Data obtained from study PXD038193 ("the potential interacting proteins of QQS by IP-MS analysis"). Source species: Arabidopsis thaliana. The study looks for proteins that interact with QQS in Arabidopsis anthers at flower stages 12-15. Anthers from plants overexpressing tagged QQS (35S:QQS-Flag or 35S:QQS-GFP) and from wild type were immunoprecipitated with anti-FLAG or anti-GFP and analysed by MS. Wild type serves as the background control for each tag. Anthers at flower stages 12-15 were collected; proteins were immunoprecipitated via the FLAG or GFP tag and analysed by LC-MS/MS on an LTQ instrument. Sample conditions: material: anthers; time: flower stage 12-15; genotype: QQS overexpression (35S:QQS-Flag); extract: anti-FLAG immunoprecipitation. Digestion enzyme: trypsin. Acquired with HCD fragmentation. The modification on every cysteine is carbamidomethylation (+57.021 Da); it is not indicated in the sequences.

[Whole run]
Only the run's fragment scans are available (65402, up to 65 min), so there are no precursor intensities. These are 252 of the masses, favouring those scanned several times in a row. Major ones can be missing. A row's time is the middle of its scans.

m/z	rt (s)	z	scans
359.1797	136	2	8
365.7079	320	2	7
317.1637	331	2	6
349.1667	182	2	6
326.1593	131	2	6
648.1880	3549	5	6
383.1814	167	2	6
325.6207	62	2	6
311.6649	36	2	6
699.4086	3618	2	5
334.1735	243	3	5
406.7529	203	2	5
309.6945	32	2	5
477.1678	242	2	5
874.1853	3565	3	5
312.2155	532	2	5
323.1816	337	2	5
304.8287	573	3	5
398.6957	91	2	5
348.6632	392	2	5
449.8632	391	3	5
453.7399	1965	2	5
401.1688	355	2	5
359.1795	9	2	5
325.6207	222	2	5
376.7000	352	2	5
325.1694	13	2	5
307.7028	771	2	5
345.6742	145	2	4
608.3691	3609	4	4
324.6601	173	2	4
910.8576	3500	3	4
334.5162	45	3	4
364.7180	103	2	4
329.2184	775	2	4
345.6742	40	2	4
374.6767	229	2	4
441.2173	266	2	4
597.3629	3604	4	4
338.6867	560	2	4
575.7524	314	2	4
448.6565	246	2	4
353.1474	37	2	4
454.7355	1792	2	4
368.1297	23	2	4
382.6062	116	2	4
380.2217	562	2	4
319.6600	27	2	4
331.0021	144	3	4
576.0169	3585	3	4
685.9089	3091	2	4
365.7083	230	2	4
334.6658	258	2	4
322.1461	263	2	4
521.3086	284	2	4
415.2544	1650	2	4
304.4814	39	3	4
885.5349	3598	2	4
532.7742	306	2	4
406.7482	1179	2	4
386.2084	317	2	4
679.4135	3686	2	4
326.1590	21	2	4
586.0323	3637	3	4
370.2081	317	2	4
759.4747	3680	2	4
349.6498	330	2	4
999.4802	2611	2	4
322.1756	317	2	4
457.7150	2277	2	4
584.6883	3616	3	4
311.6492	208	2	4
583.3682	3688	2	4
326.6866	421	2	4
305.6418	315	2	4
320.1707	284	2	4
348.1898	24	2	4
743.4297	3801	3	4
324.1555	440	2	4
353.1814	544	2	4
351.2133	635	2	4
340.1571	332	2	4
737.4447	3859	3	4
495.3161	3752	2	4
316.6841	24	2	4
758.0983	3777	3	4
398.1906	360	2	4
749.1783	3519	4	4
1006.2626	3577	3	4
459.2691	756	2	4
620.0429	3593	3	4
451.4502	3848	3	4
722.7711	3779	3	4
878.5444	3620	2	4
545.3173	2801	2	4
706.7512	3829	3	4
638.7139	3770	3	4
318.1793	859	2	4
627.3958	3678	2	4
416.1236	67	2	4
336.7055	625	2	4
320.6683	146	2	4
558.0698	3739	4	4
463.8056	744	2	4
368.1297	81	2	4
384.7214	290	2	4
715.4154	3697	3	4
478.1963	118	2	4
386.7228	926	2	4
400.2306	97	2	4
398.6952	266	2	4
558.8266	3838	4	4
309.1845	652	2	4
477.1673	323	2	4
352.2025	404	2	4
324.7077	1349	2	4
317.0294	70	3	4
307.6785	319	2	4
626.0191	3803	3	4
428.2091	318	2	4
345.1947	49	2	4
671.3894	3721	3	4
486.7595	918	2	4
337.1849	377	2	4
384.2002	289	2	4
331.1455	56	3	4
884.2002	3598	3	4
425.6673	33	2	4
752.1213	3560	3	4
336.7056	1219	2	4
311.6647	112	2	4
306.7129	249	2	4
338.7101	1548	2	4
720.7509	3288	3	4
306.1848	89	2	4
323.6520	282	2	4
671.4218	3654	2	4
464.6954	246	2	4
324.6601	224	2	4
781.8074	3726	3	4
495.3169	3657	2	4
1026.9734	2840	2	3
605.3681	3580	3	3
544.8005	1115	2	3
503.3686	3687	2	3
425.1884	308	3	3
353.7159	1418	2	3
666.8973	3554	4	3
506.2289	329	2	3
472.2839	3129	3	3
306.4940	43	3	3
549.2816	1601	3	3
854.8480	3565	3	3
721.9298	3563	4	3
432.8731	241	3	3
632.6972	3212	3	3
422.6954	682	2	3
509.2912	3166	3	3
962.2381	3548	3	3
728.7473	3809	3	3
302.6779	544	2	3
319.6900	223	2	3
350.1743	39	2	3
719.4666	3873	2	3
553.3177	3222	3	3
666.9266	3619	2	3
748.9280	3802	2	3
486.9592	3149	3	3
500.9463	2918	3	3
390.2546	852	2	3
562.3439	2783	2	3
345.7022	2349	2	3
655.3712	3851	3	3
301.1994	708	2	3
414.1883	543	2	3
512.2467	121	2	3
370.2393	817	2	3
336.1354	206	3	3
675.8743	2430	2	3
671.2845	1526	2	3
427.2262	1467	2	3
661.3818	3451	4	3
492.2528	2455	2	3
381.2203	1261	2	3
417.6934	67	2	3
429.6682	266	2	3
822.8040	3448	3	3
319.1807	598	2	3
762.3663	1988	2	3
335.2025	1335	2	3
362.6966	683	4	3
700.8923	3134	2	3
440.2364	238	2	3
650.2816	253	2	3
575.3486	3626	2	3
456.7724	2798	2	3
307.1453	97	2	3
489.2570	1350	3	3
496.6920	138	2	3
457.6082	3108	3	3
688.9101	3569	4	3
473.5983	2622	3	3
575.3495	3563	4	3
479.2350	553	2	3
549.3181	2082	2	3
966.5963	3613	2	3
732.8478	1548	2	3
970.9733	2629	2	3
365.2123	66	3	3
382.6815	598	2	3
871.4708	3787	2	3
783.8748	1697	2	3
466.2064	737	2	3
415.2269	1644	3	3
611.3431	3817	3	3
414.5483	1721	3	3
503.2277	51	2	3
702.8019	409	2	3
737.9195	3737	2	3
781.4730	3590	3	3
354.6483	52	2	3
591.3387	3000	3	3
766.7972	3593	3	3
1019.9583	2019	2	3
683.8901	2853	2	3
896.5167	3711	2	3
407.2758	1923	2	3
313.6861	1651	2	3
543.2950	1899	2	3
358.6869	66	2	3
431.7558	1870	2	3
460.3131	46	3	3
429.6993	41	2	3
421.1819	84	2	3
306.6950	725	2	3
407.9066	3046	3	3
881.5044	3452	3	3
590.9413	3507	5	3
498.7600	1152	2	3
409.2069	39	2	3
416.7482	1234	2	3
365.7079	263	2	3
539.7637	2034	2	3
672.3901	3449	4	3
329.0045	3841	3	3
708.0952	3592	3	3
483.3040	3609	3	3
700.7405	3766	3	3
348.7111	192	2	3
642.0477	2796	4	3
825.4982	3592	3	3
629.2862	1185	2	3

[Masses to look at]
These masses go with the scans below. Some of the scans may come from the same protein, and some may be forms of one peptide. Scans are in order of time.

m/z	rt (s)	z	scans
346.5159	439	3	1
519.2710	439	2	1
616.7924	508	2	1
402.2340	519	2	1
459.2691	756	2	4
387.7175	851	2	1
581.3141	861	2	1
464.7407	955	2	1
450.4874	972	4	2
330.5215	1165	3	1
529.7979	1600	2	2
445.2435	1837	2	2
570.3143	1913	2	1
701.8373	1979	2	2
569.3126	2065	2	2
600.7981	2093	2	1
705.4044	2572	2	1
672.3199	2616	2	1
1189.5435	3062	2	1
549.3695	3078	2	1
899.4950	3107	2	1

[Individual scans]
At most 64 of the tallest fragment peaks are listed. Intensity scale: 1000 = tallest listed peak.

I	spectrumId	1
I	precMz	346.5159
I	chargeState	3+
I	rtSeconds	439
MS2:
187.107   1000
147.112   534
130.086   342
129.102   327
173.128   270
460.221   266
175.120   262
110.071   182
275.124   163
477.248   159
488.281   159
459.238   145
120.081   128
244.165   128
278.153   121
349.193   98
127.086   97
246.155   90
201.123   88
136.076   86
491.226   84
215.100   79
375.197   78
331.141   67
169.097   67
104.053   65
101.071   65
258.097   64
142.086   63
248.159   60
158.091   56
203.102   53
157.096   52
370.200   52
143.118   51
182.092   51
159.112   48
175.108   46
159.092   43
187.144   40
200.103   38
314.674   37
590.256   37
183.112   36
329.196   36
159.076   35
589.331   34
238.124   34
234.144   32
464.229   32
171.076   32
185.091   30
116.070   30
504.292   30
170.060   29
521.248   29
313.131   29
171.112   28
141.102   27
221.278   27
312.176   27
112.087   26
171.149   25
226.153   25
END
Matched peaks: y1 147.11, y2 248.16, y3^2 175.11, b2 275.12, b4^2 238.12, y1-H2O 129.10, y1-NH3 130.09, y2-NH3^2 116.07, b3-H2O 370.20, immonium H 110.07
Ranking:
- HHLSDVTTK [0.99]
Source protein: AP-1 complex subunit gamma-2 (At1g60070, Q9ZUI6)

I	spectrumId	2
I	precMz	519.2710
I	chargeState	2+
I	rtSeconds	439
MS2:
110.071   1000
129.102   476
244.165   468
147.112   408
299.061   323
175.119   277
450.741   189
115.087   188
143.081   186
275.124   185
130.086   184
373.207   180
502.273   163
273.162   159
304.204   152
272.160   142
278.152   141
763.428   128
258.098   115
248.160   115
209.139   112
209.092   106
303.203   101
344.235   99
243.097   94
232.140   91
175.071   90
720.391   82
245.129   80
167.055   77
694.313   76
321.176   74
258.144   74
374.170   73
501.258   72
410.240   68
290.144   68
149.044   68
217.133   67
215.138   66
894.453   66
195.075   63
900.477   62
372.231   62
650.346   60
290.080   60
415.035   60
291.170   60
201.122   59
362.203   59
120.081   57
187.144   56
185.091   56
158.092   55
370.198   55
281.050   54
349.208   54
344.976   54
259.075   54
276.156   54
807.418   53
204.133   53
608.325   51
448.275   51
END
The same neutral mass as scan 1, at another charge and at about the same time. Shared peaks include scan 1's b2, y1 and y2.
Matched peaks: y1 147.11, y2 248.16, y3 349.21, y4 448.28, y8 900.48, y8^2 450.74, b2 275.12, y1-H2O 129.10, y1-NH3 130.09, y7-H2O^2 373.21, b3-H2O 370.20, immonium H 110.07
Ranking:
- HHLSDVTTK [0.99]
Source protein: AP-1 complex subunit gamma-2 (At1g60070, Q9ZUI6)

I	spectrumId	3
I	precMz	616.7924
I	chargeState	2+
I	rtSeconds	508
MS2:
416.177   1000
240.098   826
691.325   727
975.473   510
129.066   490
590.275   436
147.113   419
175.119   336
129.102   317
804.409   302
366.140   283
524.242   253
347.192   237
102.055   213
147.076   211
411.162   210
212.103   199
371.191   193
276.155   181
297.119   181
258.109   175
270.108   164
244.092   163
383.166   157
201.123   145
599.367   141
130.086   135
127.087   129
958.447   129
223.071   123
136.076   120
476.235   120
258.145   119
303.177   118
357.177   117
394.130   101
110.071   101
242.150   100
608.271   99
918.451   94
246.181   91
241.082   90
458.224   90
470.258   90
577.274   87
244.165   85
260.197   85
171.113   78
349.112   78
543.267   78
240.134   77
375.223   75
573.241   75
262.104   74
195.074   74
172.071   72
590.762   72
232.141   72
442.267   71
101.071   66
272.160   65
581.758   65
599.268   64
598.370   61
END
Matched peaks: y1 147.11, y2 276.16, y3 347.19, y4 476.24, y5 590.28, y6 691.33, y7 804.41, y8 918.45, y9 975.47, b2 258.11, y1-H2O 129.10, y1-NH3 130.09, y2-H2O 258.15, y4-H2O 458.22, y9-NH3 958.45, y10-H2O^2 543.27, b2-H2O 240.10, b2-NH3 241.08, b3-H2O 297.12, b4-H2O 411.16, b5-H2O 524.24, a1 102.06, precursor-NH3^2 608.27, int. GN 172.07, int. NE 244.09, int. TNEA 416.18, immonium Q 101.07
Ranking:
- EQGNLTNEAEK [0.99]
Source protein: AT5G64130 protein (MHJ24.11, A8MS32)

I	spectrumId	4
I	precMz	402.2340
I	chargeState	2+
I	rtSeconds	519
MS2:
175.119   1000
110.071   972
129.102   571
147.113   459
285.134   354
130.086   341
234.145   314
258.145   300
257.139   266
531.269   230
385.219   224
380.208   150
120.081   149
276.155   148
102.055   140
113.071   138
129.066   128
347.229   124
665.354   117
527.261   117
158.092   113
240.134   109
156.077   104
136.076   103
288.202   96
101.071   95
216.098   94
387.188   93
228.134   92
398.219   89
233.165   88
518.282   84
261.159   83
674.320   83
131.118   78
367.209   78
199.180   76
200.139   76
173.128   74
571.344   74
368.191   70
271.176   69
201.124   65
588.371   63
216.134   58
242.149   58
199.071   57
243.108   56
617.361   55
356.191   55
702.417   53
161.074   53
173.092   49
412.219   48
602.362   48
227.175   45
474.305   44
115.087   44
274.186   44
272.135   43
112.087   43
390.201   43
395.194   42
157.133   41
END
Matched peaks: y1 147.11, y2 234.15, y3 347.23, y5 588.37, y6 702.42, b2 216.10, y1-H2O 129.10, y1-NH3 130.09, y2-H2O 216.13, y5-NH3 571.34, b2-NH3 199.07, immonium Q 101.07
Ranking:
- TNQLISK [0.99]
Source protein: Anther-specific proline-rich protein APG (APG, P40602)

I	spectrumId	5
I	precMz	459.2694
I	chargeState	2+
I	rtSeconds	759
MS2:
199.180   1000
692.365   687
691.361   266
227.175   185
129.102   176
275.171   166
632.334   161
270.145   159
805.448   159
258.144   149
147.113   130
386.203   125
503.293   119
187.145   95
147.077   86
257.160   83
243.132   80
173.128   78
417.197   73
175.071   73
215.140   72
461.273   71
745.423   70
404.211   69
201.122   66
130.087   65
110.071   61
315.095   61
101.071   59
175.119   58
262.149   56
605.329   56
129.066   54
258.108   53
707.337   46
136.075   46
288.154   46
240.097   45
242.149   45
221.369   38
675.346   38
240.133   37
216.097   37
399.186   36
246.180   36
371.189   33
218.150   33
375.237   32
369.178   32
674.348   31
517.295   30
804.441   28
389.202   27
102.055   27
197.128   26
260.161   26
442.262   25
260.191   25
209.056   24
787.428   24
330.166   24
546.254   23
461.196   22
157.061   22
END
Matched peaks: -
Ranking: none found
Several fragments fit a peptide of similar m/z: SSLEQISR [z=2] - b2 175.07, y1 175.12, y2 262.15, b3 288.15, y3 375.24, b4 417.20, y4 503.29, y5 632.33, y6 745.42

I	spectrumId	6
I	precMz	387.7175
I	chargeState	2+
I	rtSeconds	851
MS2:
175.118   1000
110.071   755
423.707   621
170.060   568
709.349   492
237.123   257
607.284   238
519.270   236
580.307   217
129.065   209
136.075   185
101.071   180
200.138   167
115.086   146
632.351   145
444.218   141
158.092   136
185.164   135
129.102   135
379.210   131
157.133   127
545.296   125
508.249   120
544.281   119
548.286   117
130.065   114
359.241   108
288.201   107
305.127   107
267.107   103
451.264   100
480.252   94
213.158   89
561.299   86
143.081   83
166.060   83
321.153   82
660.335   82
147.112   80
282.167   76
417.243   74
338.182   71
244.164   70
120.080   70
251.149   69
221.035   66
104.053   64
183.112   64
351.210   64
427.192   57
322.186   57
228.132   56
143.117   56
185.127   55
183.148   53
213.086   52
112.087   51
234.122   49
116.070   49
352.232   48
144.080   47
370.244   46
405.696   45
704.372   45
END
Matched peaks: y1 175.12, y2 288.20, y3 359.24, y4 519.27, y5 632.35, b2 143.08, y1-NH3 158.09, a2 115.09, precursor-NH3^2 379.21, immonium R-NH3 112.09
Ranking:
- AALCAIR [0.98]
Source protein: AP-1 complex subunit gamma-2 (At1g60070, Q9ZUI6)

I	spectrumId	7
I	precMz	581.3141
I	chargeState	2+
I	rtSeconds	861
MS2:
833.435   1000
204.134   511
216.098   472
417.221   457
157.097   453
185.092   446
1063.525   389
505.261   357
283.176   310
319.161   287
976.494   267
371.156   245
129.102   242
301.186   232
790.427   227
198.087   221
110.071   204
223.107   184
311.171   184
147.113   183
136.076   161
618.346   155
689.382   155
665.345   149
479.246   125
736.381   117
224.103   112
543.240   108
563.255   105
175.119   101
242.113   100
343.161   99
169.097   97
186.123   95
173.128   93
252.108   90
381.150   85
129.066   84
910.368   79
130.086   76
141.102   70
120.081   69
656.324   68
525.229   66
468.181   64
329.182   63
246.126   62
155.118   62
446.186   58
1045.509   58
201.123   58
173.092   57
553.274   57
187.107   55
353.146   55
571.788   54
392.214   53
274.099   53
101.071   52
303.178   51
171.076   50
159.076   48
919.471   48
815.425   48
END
Matched peaks: y1 147.11, y2 204.13, y4 392.21, y5 479.25, y7 665.35, y8 736.38, y9 833.44, y9^2 417.22, b2 129.07, b3 216.10, b4 329.18, y1-H2O 129.10, y1-NH3 130.09, y2-H2O 186.12, y2-NH3 187.11, y9-H2O 815.43, b3-H2O 198.09, b4-H2O 311.17, a2 101.07, a4 301.19
Ranking:
- AGSLPASVSTSGK [0.90]
Source protein: AP-1 complex subunit gamma-2 (At1g60070, Q9ZUI6)

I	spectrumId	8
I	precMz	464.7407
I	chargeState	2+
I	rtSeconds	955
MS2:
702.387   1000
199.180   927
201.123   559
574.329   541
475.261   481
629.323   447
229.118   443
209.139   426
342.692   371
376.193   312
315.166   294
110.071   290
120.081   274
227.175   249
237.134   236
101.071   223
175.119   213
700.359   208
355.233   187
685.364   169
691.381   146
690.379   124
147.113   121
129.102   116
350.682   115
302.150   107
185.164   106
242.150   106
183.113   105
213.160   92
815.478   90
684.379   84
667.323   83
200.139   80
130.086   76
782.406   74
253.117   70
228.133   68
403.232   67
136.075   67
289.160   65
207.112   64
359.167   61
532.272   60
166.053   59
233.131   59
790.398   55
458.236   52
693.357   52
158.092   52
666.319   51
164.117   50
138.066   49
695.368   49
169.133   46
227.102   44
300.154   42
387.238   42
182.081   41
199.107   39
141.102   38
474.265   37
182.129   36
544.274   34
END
Matched peaks: y1 175.12, y3 403.23, y4 532.27, y5 629.32, y5^2 315.17, y6 700.36, y6^2 350.68, b2 229.12, b3 300.15, y1-NH3 158.09, a2 201.12
Ranking:
- DLAPEVER [0.70]
Source protein: AP-1 complex subunit gamma-2 (At1g60070, Q9ZUI6) (or a close relative), if the peptide is right

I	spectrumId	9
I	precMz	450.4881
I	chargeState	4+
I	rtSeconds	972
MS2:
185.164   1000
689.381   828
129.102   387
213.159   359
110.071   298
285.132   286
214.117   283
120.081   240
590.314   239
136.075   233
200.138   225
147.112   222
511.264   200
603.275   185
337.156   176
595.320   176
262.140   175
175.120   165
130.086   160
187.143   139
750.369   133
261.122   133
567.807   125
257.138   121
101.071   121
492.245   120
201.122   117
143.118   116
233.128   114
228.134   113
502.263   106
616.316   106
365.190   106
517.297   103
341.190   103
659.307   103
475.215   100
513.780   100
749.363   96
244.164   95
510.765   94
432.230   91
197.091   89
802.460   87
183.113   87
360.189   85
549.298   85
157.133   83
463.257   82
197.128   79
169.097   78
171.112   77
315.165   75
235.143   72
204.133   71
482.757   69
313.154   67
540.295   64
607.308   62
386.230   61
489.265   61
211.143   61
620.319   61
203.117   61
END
Matched peaks: y1 147.11, y2 262.14, y5 595.32, y8^2 463.26, y9^2 513.78, y10^2 549.30, b2 261.12, b3 360.19, b4 475.22, b5 603.28, y1-H2O 129.10, y1-NH3 130.09, y10-H2O^2 540.30, y11-NH3^2 590.31, a2 233.13, immonium Q 101.07, immonium H 110.07, immonium Y 136.08
Ranking:
- PYVDQVATTTKPHVDK [0.99]
Source protein: hypothetical protein (AT9943_LOCUS17204, A0A7G2F590)

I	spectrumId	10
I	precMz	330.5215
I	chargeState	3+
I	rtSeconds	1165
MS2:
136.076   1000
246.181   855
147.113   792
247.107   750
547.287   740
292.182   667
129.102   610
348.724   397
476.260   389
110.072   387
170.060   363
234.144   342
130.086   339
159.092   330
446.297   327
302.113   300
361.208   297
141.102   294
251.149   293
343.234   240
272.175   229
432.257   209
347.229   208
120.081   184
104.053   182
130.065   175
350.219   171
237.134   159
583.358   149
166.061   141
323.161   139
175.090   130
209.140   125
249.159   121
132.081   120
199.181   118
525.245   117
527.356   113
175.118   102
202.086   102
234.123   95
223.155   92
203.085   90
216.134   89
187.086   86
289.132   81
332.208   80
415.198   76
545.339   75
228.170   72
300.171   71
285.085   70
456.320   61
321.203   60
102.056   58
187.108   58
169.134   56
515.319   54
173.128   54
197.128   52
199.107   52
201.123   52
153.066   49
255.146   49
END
Matched peaks: y1 147.11, y2 234.14, y3 347.23, y4 446.30, y5 583.36, y5^2 292.18, y6^2 348.72, y1-H2O 129.10, y1-NH3 130.09, y2-H2O 216.13, b4-H2O 525.25, a1 102.06, int. LHV 350.22, immonium H 110.07, immonium Y 136.08
Ranking:
- EYLHVLSK with an M+1 precursor [0.99]
Source protein: Anther-specific proline-rich protein APG (APG, P40602)

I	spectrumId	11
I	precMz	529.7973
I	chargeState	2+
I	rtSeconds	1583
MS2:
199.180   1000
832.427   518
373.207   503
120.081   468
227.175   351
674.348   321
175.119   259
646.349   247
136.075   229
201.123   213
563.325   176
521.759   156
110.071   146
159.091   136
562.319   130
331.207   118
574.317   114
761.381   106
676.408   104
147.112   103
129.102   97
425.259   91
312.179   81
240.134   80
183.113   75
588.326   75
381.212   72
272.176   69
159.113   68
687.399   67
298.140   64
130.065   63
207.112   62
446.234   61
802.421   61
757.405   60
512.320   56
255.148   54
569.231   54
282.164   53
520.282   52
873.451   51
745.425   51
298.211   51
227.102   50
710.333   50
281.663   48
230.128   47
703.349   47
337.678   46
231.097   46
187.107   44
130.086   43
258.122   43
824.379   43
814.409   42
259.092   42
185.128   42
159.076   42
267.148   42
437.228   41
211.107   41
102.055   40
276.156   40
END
Matched peaks: y1 147.11, y2 276.16, y3 373.21, y6 674.35, y6^2 337.68, y7 761.38, y8 832.43, b2 227.18, b3 298.21, y1-H2O 129.10, y1-NH3 130.09, y8-H2O 814.41, a2 199.18, int. AS 159.08, int. IA 185.13, int. PE 227.10, immonium E 102.06, immonium F 120.08
Ranking:
- LIASPGFPEK [0.99]
Source protein: AP-1 complex subunit gamma-2 (At1g60070, Q9ZUI6) (or a close relative)

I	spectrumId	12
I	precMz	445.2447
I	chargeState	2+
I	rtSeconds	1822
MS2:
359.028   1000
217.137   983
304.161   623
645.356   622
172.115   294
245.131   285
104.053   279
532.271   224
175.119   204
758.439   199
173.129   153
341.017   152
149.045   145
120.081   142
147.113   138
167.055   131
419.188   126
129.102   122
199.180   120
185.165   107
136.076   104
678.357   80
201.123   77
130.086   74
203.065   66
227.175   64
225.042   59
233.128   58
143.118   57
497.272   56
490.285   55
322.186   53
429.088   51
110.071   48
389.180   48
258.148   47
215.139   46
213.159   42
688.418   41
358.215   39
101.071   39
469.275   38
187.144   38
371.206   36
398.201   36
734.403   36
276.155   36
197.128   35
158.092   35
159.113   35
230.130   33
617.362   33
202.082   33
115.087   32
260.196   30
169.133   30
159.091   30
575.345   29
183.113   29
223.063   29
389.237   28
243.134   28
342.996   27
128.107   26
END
Matched peaks: y1 175.12, y2 304.16, y3 419.19, y4 532.27, y5 645.36, y6 758.44, b2 245.13, b3 358.22, y1-NH3 158.09, y6-NH3^2 371.21, a2 217.14, int. LL-CO 199.18, int. LL 227.18, immonium M 104.05
Ranking:
- MLLLDER [0.99]
Source protein: AP-1 complex subunit gamma-2 (At1g60070, Q9ZUI6) (or a close relative)

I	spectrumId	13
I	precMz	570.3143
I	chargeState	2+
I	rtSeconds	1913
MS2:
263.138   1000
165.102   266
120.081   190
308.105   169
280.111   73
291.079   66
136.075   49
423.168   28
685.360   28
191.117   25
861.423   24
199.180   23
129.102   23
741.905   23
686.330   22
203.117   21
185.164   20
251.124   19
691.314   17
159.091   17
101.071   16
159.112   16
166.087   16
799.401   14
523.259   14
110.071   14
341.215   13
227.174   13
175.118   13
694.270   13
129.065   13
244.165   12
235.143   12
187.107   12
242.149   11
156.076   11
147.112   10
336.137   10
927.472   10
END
Matched peaks: y1 175.12, y5 523.26, y6 686.33, y7 799.40, y8 927.47, b3 341.22, a2 185.16, immonium Q 101.07, immonium Y 136.08
Ranking:
- VLQLYGYGAR [0.85]
Source protein: Anther-specific proline-rich protein APG (APG, P40602)

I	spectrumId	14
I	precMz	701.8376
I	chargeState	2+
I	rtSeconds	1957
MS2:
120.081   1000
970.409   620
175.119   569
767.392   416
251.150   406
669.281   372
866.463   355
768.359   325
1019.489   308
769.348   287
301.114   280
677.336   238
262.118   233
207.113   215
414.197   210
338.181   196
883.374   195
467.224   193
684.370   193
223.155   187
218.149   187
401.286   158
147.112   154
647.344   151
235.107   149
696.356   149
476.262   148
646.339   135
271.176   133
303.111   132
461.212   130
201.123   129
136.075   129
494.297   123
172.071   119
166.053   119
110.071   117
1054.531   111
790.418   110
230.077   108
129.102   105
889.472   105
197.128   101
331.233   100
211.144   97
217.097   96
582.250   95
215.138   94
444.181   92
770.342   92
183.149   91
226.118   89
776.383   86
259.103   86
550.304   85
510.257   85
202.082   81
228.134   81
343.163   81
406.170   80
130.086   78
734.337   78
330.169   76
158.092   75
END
Matched peaks: y1 147.11, y2 218.15, y3 331.23, y4 494.30, y6 696.36, y7 767.39, y8 866.46, y10 1054.53, b2 235.11, b4 406.17, y1-H2O 129.10, y1-NH3 130.09, y2-NH3 201.12, b2-H2O 217.10, a2 207.11, int. SNG 259.10, int. NGM 303.11, immonium F 120.08, immonium Y 136.08
Ranking:
- FSNGMVASDYLAK [0.99]
Source protein: Anther-specific proline-rich protein APG (APG, P40602)
Looks chimeric with: HLPQSNLNDISDVSDEYR [z=3] - y1 175.12, b2 251.15, y2 338.18, y3 467.22, b4 476.26, y4 582.25, y5 669.28, b6 677.34, b7 790.42, y7 883.37, y8 970.41, b9 1019.49

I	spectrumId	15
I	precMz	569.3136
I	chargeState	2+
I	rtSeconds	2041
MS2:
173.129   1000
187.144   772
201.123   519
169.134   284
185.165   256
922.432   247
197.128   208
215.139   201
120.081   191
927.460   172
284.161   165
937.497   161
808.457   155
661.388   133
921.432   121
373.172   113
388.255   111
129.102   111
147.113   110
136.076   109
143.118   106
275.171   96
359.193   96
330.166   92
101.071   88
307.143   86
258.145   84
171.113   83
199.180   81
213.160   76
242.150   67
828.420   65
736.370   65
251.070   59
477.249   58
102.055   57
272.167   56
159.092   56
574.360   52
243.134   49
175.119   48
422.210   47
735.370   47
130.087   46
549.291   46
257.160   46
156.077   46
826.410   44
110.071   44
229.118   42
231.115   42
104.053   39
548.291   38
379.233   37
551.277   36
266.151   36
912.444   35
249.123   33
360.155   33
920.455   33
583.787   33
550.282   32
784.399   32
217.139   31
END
Matched peaks: y1 147.11, y2 275.17, y3 388.26, y5 574.36, y6 661.39, y7 808.46, y8 937.50, b2 201.12, b3 330.17, y1-H2O 129.10, y1-NH3 130.09, y2-H2O 257.16, y2-NH3 258.15, a2 173.13, immonium Q 101.07, immonium E 102.06, immonium F 120.08
Ranking:
- SLEFSSVIQK [0.99]
Source protein: AP-1 complex subunit gamma-2 (At1g60070, Q9ZUI6)

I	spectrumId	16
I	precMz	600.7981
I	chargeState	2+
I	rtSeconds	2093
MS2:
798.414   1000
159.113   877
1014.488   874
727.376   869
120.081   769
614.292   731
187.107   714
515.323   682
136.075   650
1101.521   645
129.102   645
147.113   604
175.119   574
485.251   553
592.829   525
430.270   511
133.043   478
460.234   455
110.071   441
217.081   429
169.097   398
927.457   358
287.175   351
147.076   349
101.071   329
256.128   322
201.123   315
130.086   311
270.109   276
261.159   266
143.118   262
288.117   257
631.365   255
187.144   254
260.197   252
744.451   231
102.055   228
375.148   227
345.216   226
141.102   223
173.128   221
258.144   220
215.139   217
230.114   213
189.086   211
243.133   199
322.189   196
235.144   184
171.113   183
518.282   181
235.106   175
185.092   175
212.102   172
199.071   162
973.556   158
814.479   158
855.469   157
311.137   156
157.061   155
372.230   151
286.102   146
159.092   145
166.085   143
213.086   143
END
Matched peaks: y1 175.12, y2 322.19, y3 485.25, y4 614.29, y5 727.38, y6 798.41, y7 927.46, y8 1014.49, y9 1101.52, b2 187.11, b2-H2O 169.10, b3-H2O 256.13, a2 159.11, int. SE-CO 189.09, int. SE-H2O 199.07, int. LE-CO 215.14, int. SE 217.08, int. LE 243.13, int. SEA-H2O 270.11, int. SEA 288.12, int. YF 311.14, int. SSEA 375.15, immonium E 102.06, immonium F 120.08, immonium Y 136.08
Ranking:
- VSSEALEYFR [0.99]
Source protein: AP-1 complex subunit gamma-2 (At1g60070, Q9ZUI6)

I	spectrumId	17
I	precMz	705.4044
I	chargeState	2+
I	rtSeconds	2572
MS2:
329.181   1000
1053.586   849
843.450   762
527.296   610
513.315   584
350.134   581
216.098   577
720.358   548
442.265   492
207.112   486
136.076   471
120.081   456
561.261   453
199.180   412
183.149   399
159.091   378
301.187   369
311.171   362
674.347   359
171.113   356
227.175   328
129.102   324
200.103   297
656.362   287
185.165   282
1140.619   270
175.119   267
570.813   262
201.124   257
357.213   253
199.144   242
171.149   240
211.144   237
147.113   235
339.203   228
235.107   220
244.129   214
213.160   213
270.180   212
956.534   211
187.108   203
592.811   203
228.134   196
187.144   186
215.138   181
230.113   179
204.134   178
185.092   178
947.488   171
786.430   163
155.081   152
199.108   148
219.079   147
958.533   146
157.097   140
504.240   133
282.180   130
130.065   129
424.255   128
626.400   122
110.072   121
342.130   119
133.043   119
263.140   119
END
Matched peaks: y1 175.12, y4 513.32, y5 626.40, y6 786.43, y7 843.45, y8 956.53, y9 1053.59, y9^2 527.30, y10 1140.62, y10^2 570.81, b2 171.11, b3 270.18, b4 357.21, b4-H2O 339.20, int. GVS 244.13, immonium C(cam) 133.04
Ranking:
- IGVSPIGCIPIQR [0.99]
Source protein: a variant or close relative of Anther-specific proline-rich protein APG (APG, P40602)

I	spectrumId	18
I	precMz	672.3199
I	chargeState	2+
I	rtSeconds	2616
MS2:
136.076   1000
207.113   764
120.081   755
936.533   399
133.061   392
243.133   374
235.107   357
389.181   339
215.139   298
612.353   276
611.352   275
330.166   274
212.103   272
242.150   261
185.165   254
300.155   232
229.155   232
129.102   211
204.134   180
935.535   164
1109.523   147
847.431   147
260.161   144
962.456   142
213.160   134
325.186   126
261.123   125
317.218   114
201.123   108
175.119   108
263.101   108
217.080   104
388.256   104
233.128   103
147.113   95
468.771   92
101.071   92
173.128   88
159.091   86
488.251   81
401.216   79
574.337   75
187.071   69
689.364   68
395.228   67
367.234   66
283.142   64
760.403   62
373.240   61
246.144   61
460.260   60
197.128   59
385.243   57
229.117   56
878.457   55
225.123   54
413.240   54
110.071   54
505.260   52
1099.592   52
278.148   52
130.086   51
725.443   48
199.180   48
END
Matched peaks: y1 147.11, y2 204.13, y3 317.22, y4 388.26, y5 574.34, y6 689.36, y7 760.40, y8 847.43, y9 962.46, y10 1109.52, b2 235.11, y1-H2O 129.10, y1-NH3 130.09, a2 207.11, int. ALG 242.15, immonium F 120.08, immonium Y 136.08, immonium W 159.09
Ranking:
- AYFDSADWALGK [0.99]
Source protein: AT5G64130 protein (MHJ24.11, A8MS32)

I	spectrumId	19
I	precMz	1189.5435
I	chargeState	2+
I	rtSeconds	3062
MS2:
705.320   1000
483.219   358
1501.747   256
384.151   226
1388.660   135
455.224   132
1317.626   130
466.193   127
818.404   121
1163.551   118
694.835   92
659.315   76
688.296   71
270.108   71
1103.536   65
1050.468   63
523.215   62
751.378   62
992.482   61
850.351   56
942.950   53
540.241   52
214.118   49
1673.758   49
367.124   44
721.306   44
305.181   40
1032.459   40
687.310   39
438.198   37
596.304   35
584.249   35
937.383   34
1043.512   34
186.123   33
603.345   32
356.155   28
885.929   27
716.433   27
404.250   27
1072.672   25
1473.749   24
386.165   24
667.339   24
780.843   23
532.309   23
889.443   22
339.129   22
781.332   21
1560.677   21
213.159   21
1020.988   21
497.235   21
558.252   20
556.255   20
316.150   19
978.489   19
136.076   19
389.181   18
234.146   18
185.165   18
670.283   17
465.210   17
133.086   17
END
Matched peaks: y2 234.15, y3 305.18, y4 404.25, y5 532.31, y6 603.35, y7 716.43, b2 213.16, a2 185.17
Ranking:
- VLGQGDADASDCMNDILAQVASK [0.90]
Source protein: AP-1 complex subunit gamma-2 (At1g60070, Q9ZUI6)

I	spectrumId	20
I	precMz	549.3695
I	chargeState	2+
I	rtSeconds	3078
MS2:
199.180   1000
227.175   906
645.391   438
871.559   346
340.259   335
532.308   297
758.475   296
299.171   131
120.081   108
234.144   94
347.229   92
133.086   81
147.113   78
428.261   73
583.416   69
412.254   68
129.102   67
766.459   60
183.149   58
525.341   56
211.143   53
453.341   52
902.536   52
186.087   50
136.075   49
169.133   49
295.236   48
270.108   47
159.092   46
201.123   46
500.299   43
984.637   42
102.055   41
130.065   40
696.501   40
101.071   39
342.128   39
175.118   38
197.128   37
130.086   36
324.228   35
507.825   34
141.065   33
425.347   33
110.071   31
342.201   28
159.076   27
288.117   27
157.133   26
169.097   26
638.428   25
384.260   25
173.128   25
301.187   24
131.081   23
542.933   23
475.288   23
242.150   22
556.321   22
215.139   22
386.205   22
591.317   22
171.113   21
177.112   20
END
Matched peaks: y1 147.11, y2 234.14, y3 347.23, y4 475.29, y5 532.31, y6 645.39, y7 758.48, y8 871.56, y9 984.64, b2 227.18, b3 340.26, b4 453.34, y1-H2O 129.10, y1-NH3 130.09, a2 199.18, a4 425.35, int. LG 171.11, int. LS-CO 173.13, int. GQ 186.09, int. LS 201.12, int. QL 242.15, int. LGQ 299.17, int. GQLS 386.21, int. ILGQ 412.25, immonium Q 101.07
Ranking:
- LLLILGQLSK [0.99]
Source protein: Anther-specific proline-rich protein APG (APG, P40602)

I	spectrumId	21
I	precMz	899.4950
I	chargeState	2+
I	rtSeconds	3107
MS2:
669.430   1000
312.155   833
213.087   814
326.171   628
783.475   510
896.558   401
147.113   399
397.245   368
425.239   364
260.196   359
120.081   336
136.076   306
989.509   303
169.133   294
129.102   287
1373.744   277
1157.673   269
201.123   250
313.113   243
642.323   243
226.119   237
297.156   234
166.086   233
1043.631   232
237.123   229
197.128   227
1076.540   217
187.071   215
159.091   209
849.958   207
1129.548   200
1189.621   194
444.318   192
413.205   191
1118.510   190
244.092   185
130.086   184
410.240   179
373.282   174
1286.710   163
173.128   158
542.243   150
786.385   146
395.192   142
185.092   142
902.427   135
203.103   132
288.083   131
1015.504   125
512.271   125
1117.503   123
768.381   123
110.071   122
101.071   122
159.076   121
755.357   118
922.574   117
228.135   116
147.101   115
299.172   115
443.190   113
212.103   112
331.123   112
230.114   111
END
Matched peaks: y1 147.11, y2 260.20, y3 373.28, y4 444.32, y7 669.43, y8 783.48, y9 896.56, y10 1043.63, y11 1157.67, y12 1286.71, y13 1373.74, y16^2 849.96, b2 197.13, b3 312.16, b4 425.24, b5 512.27, b7 755.36, b8 902.43, b9 1015.50, b10 1129.55, y1-H2O 129.10, y1-NH3 130.09, a2 169.13, a4 397.25, int. LS-CO 173.13, int. PD-CO 185.09, int. LS 201.12, int. NP 212.10, int. PD 213.09, int. PGA 226.12, int. IN 228.14, int. EN 244.09, int. PGAA 297.16, int. SEN-H2O 313.11, int. PDL 326.17, int. SEN 331.12, int. PGAAL 410.24, int. PDLS 413.21, int. PDLSE 542.24, immonium F 120.08
Ranking:
- VPDLSENFINPGAALLK [0.99]
Source protein: AP-1 complex subunit gamma-2 (At1g60070, Q9ZUI6)

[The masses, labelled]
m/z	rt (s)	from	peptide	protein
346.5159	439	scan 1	HHLSDVTTK	At1g60070
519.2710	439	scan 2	HHLSDVTTK	At1g60070
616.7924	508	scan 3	EQGNLTNEAEK	MHJ24.11
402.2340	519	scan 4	TNQLISK	APG
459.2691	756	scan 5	unassigned	-
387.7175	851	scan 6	AALCAIR	At1g60070
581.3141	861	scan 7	AGSLPASVSTSGK	At1g60070
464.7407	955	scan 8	DLAPEVER (uncertain)	At1g60070 (or a close relative), if the peptide is right
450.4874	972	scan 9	PYVDQVATTTKPHVDK	hypothetical protein (A0A7G2F590)
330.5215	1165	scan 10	EYLHVLSK with an M+1 precursor	APG
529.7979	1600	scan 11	LIASPGFPEK	At1g60070 (or a close relative)
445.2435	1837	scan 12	MLLLDER	At1g60070 (or a close relative)
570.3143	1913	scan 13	VLQLYGYGAR	APG
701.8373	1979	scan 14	FSNGMVASDYLAK	APG
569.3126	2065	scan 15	SLEFSSVIQK	At1g60070
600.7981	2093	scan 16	VSSEALEYFR	At1g60070
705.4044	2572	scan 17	IGVSPIGCIPIQR	a variant or close relative of APG
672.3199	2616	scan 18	AYFDSADWALGK	MHJ24.11
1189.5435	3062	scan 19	VLGQGDADASDCMNDILAQVASK	At1g60070
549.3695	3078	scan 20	LLLILGQLSK	APG
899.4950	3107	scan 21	VPDLSENFINPGAALLK	At1g60070

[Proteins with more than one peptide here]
- Scans 1, 2, 6, 7, 11, 12, 15, 16, 19 and 21: 9 peptides of AP-1 complex subunit gamma-2 (At1g60070, Q9ZUI6). These scans cover residues 76-85, 93-99, 160-166, 171-187, 207-216, 259-281, 521-529, 569-578 and 603-615 of its 862 residues. 2 of the peptides could also come from a close relative. Scan 8 may belong here too.
- Scans 3 and 18: 2 peptides of AT5G64130 protein (MHJ24.11, A8MS32). These scans cover residues 9-19 and 78-89 of its 140 residues.
- Scans 4, 10, 13, 14, 17 and 20: 6 peptides of Anther-specific proline-rich protein APG (APG, P40602) or of its close relatives.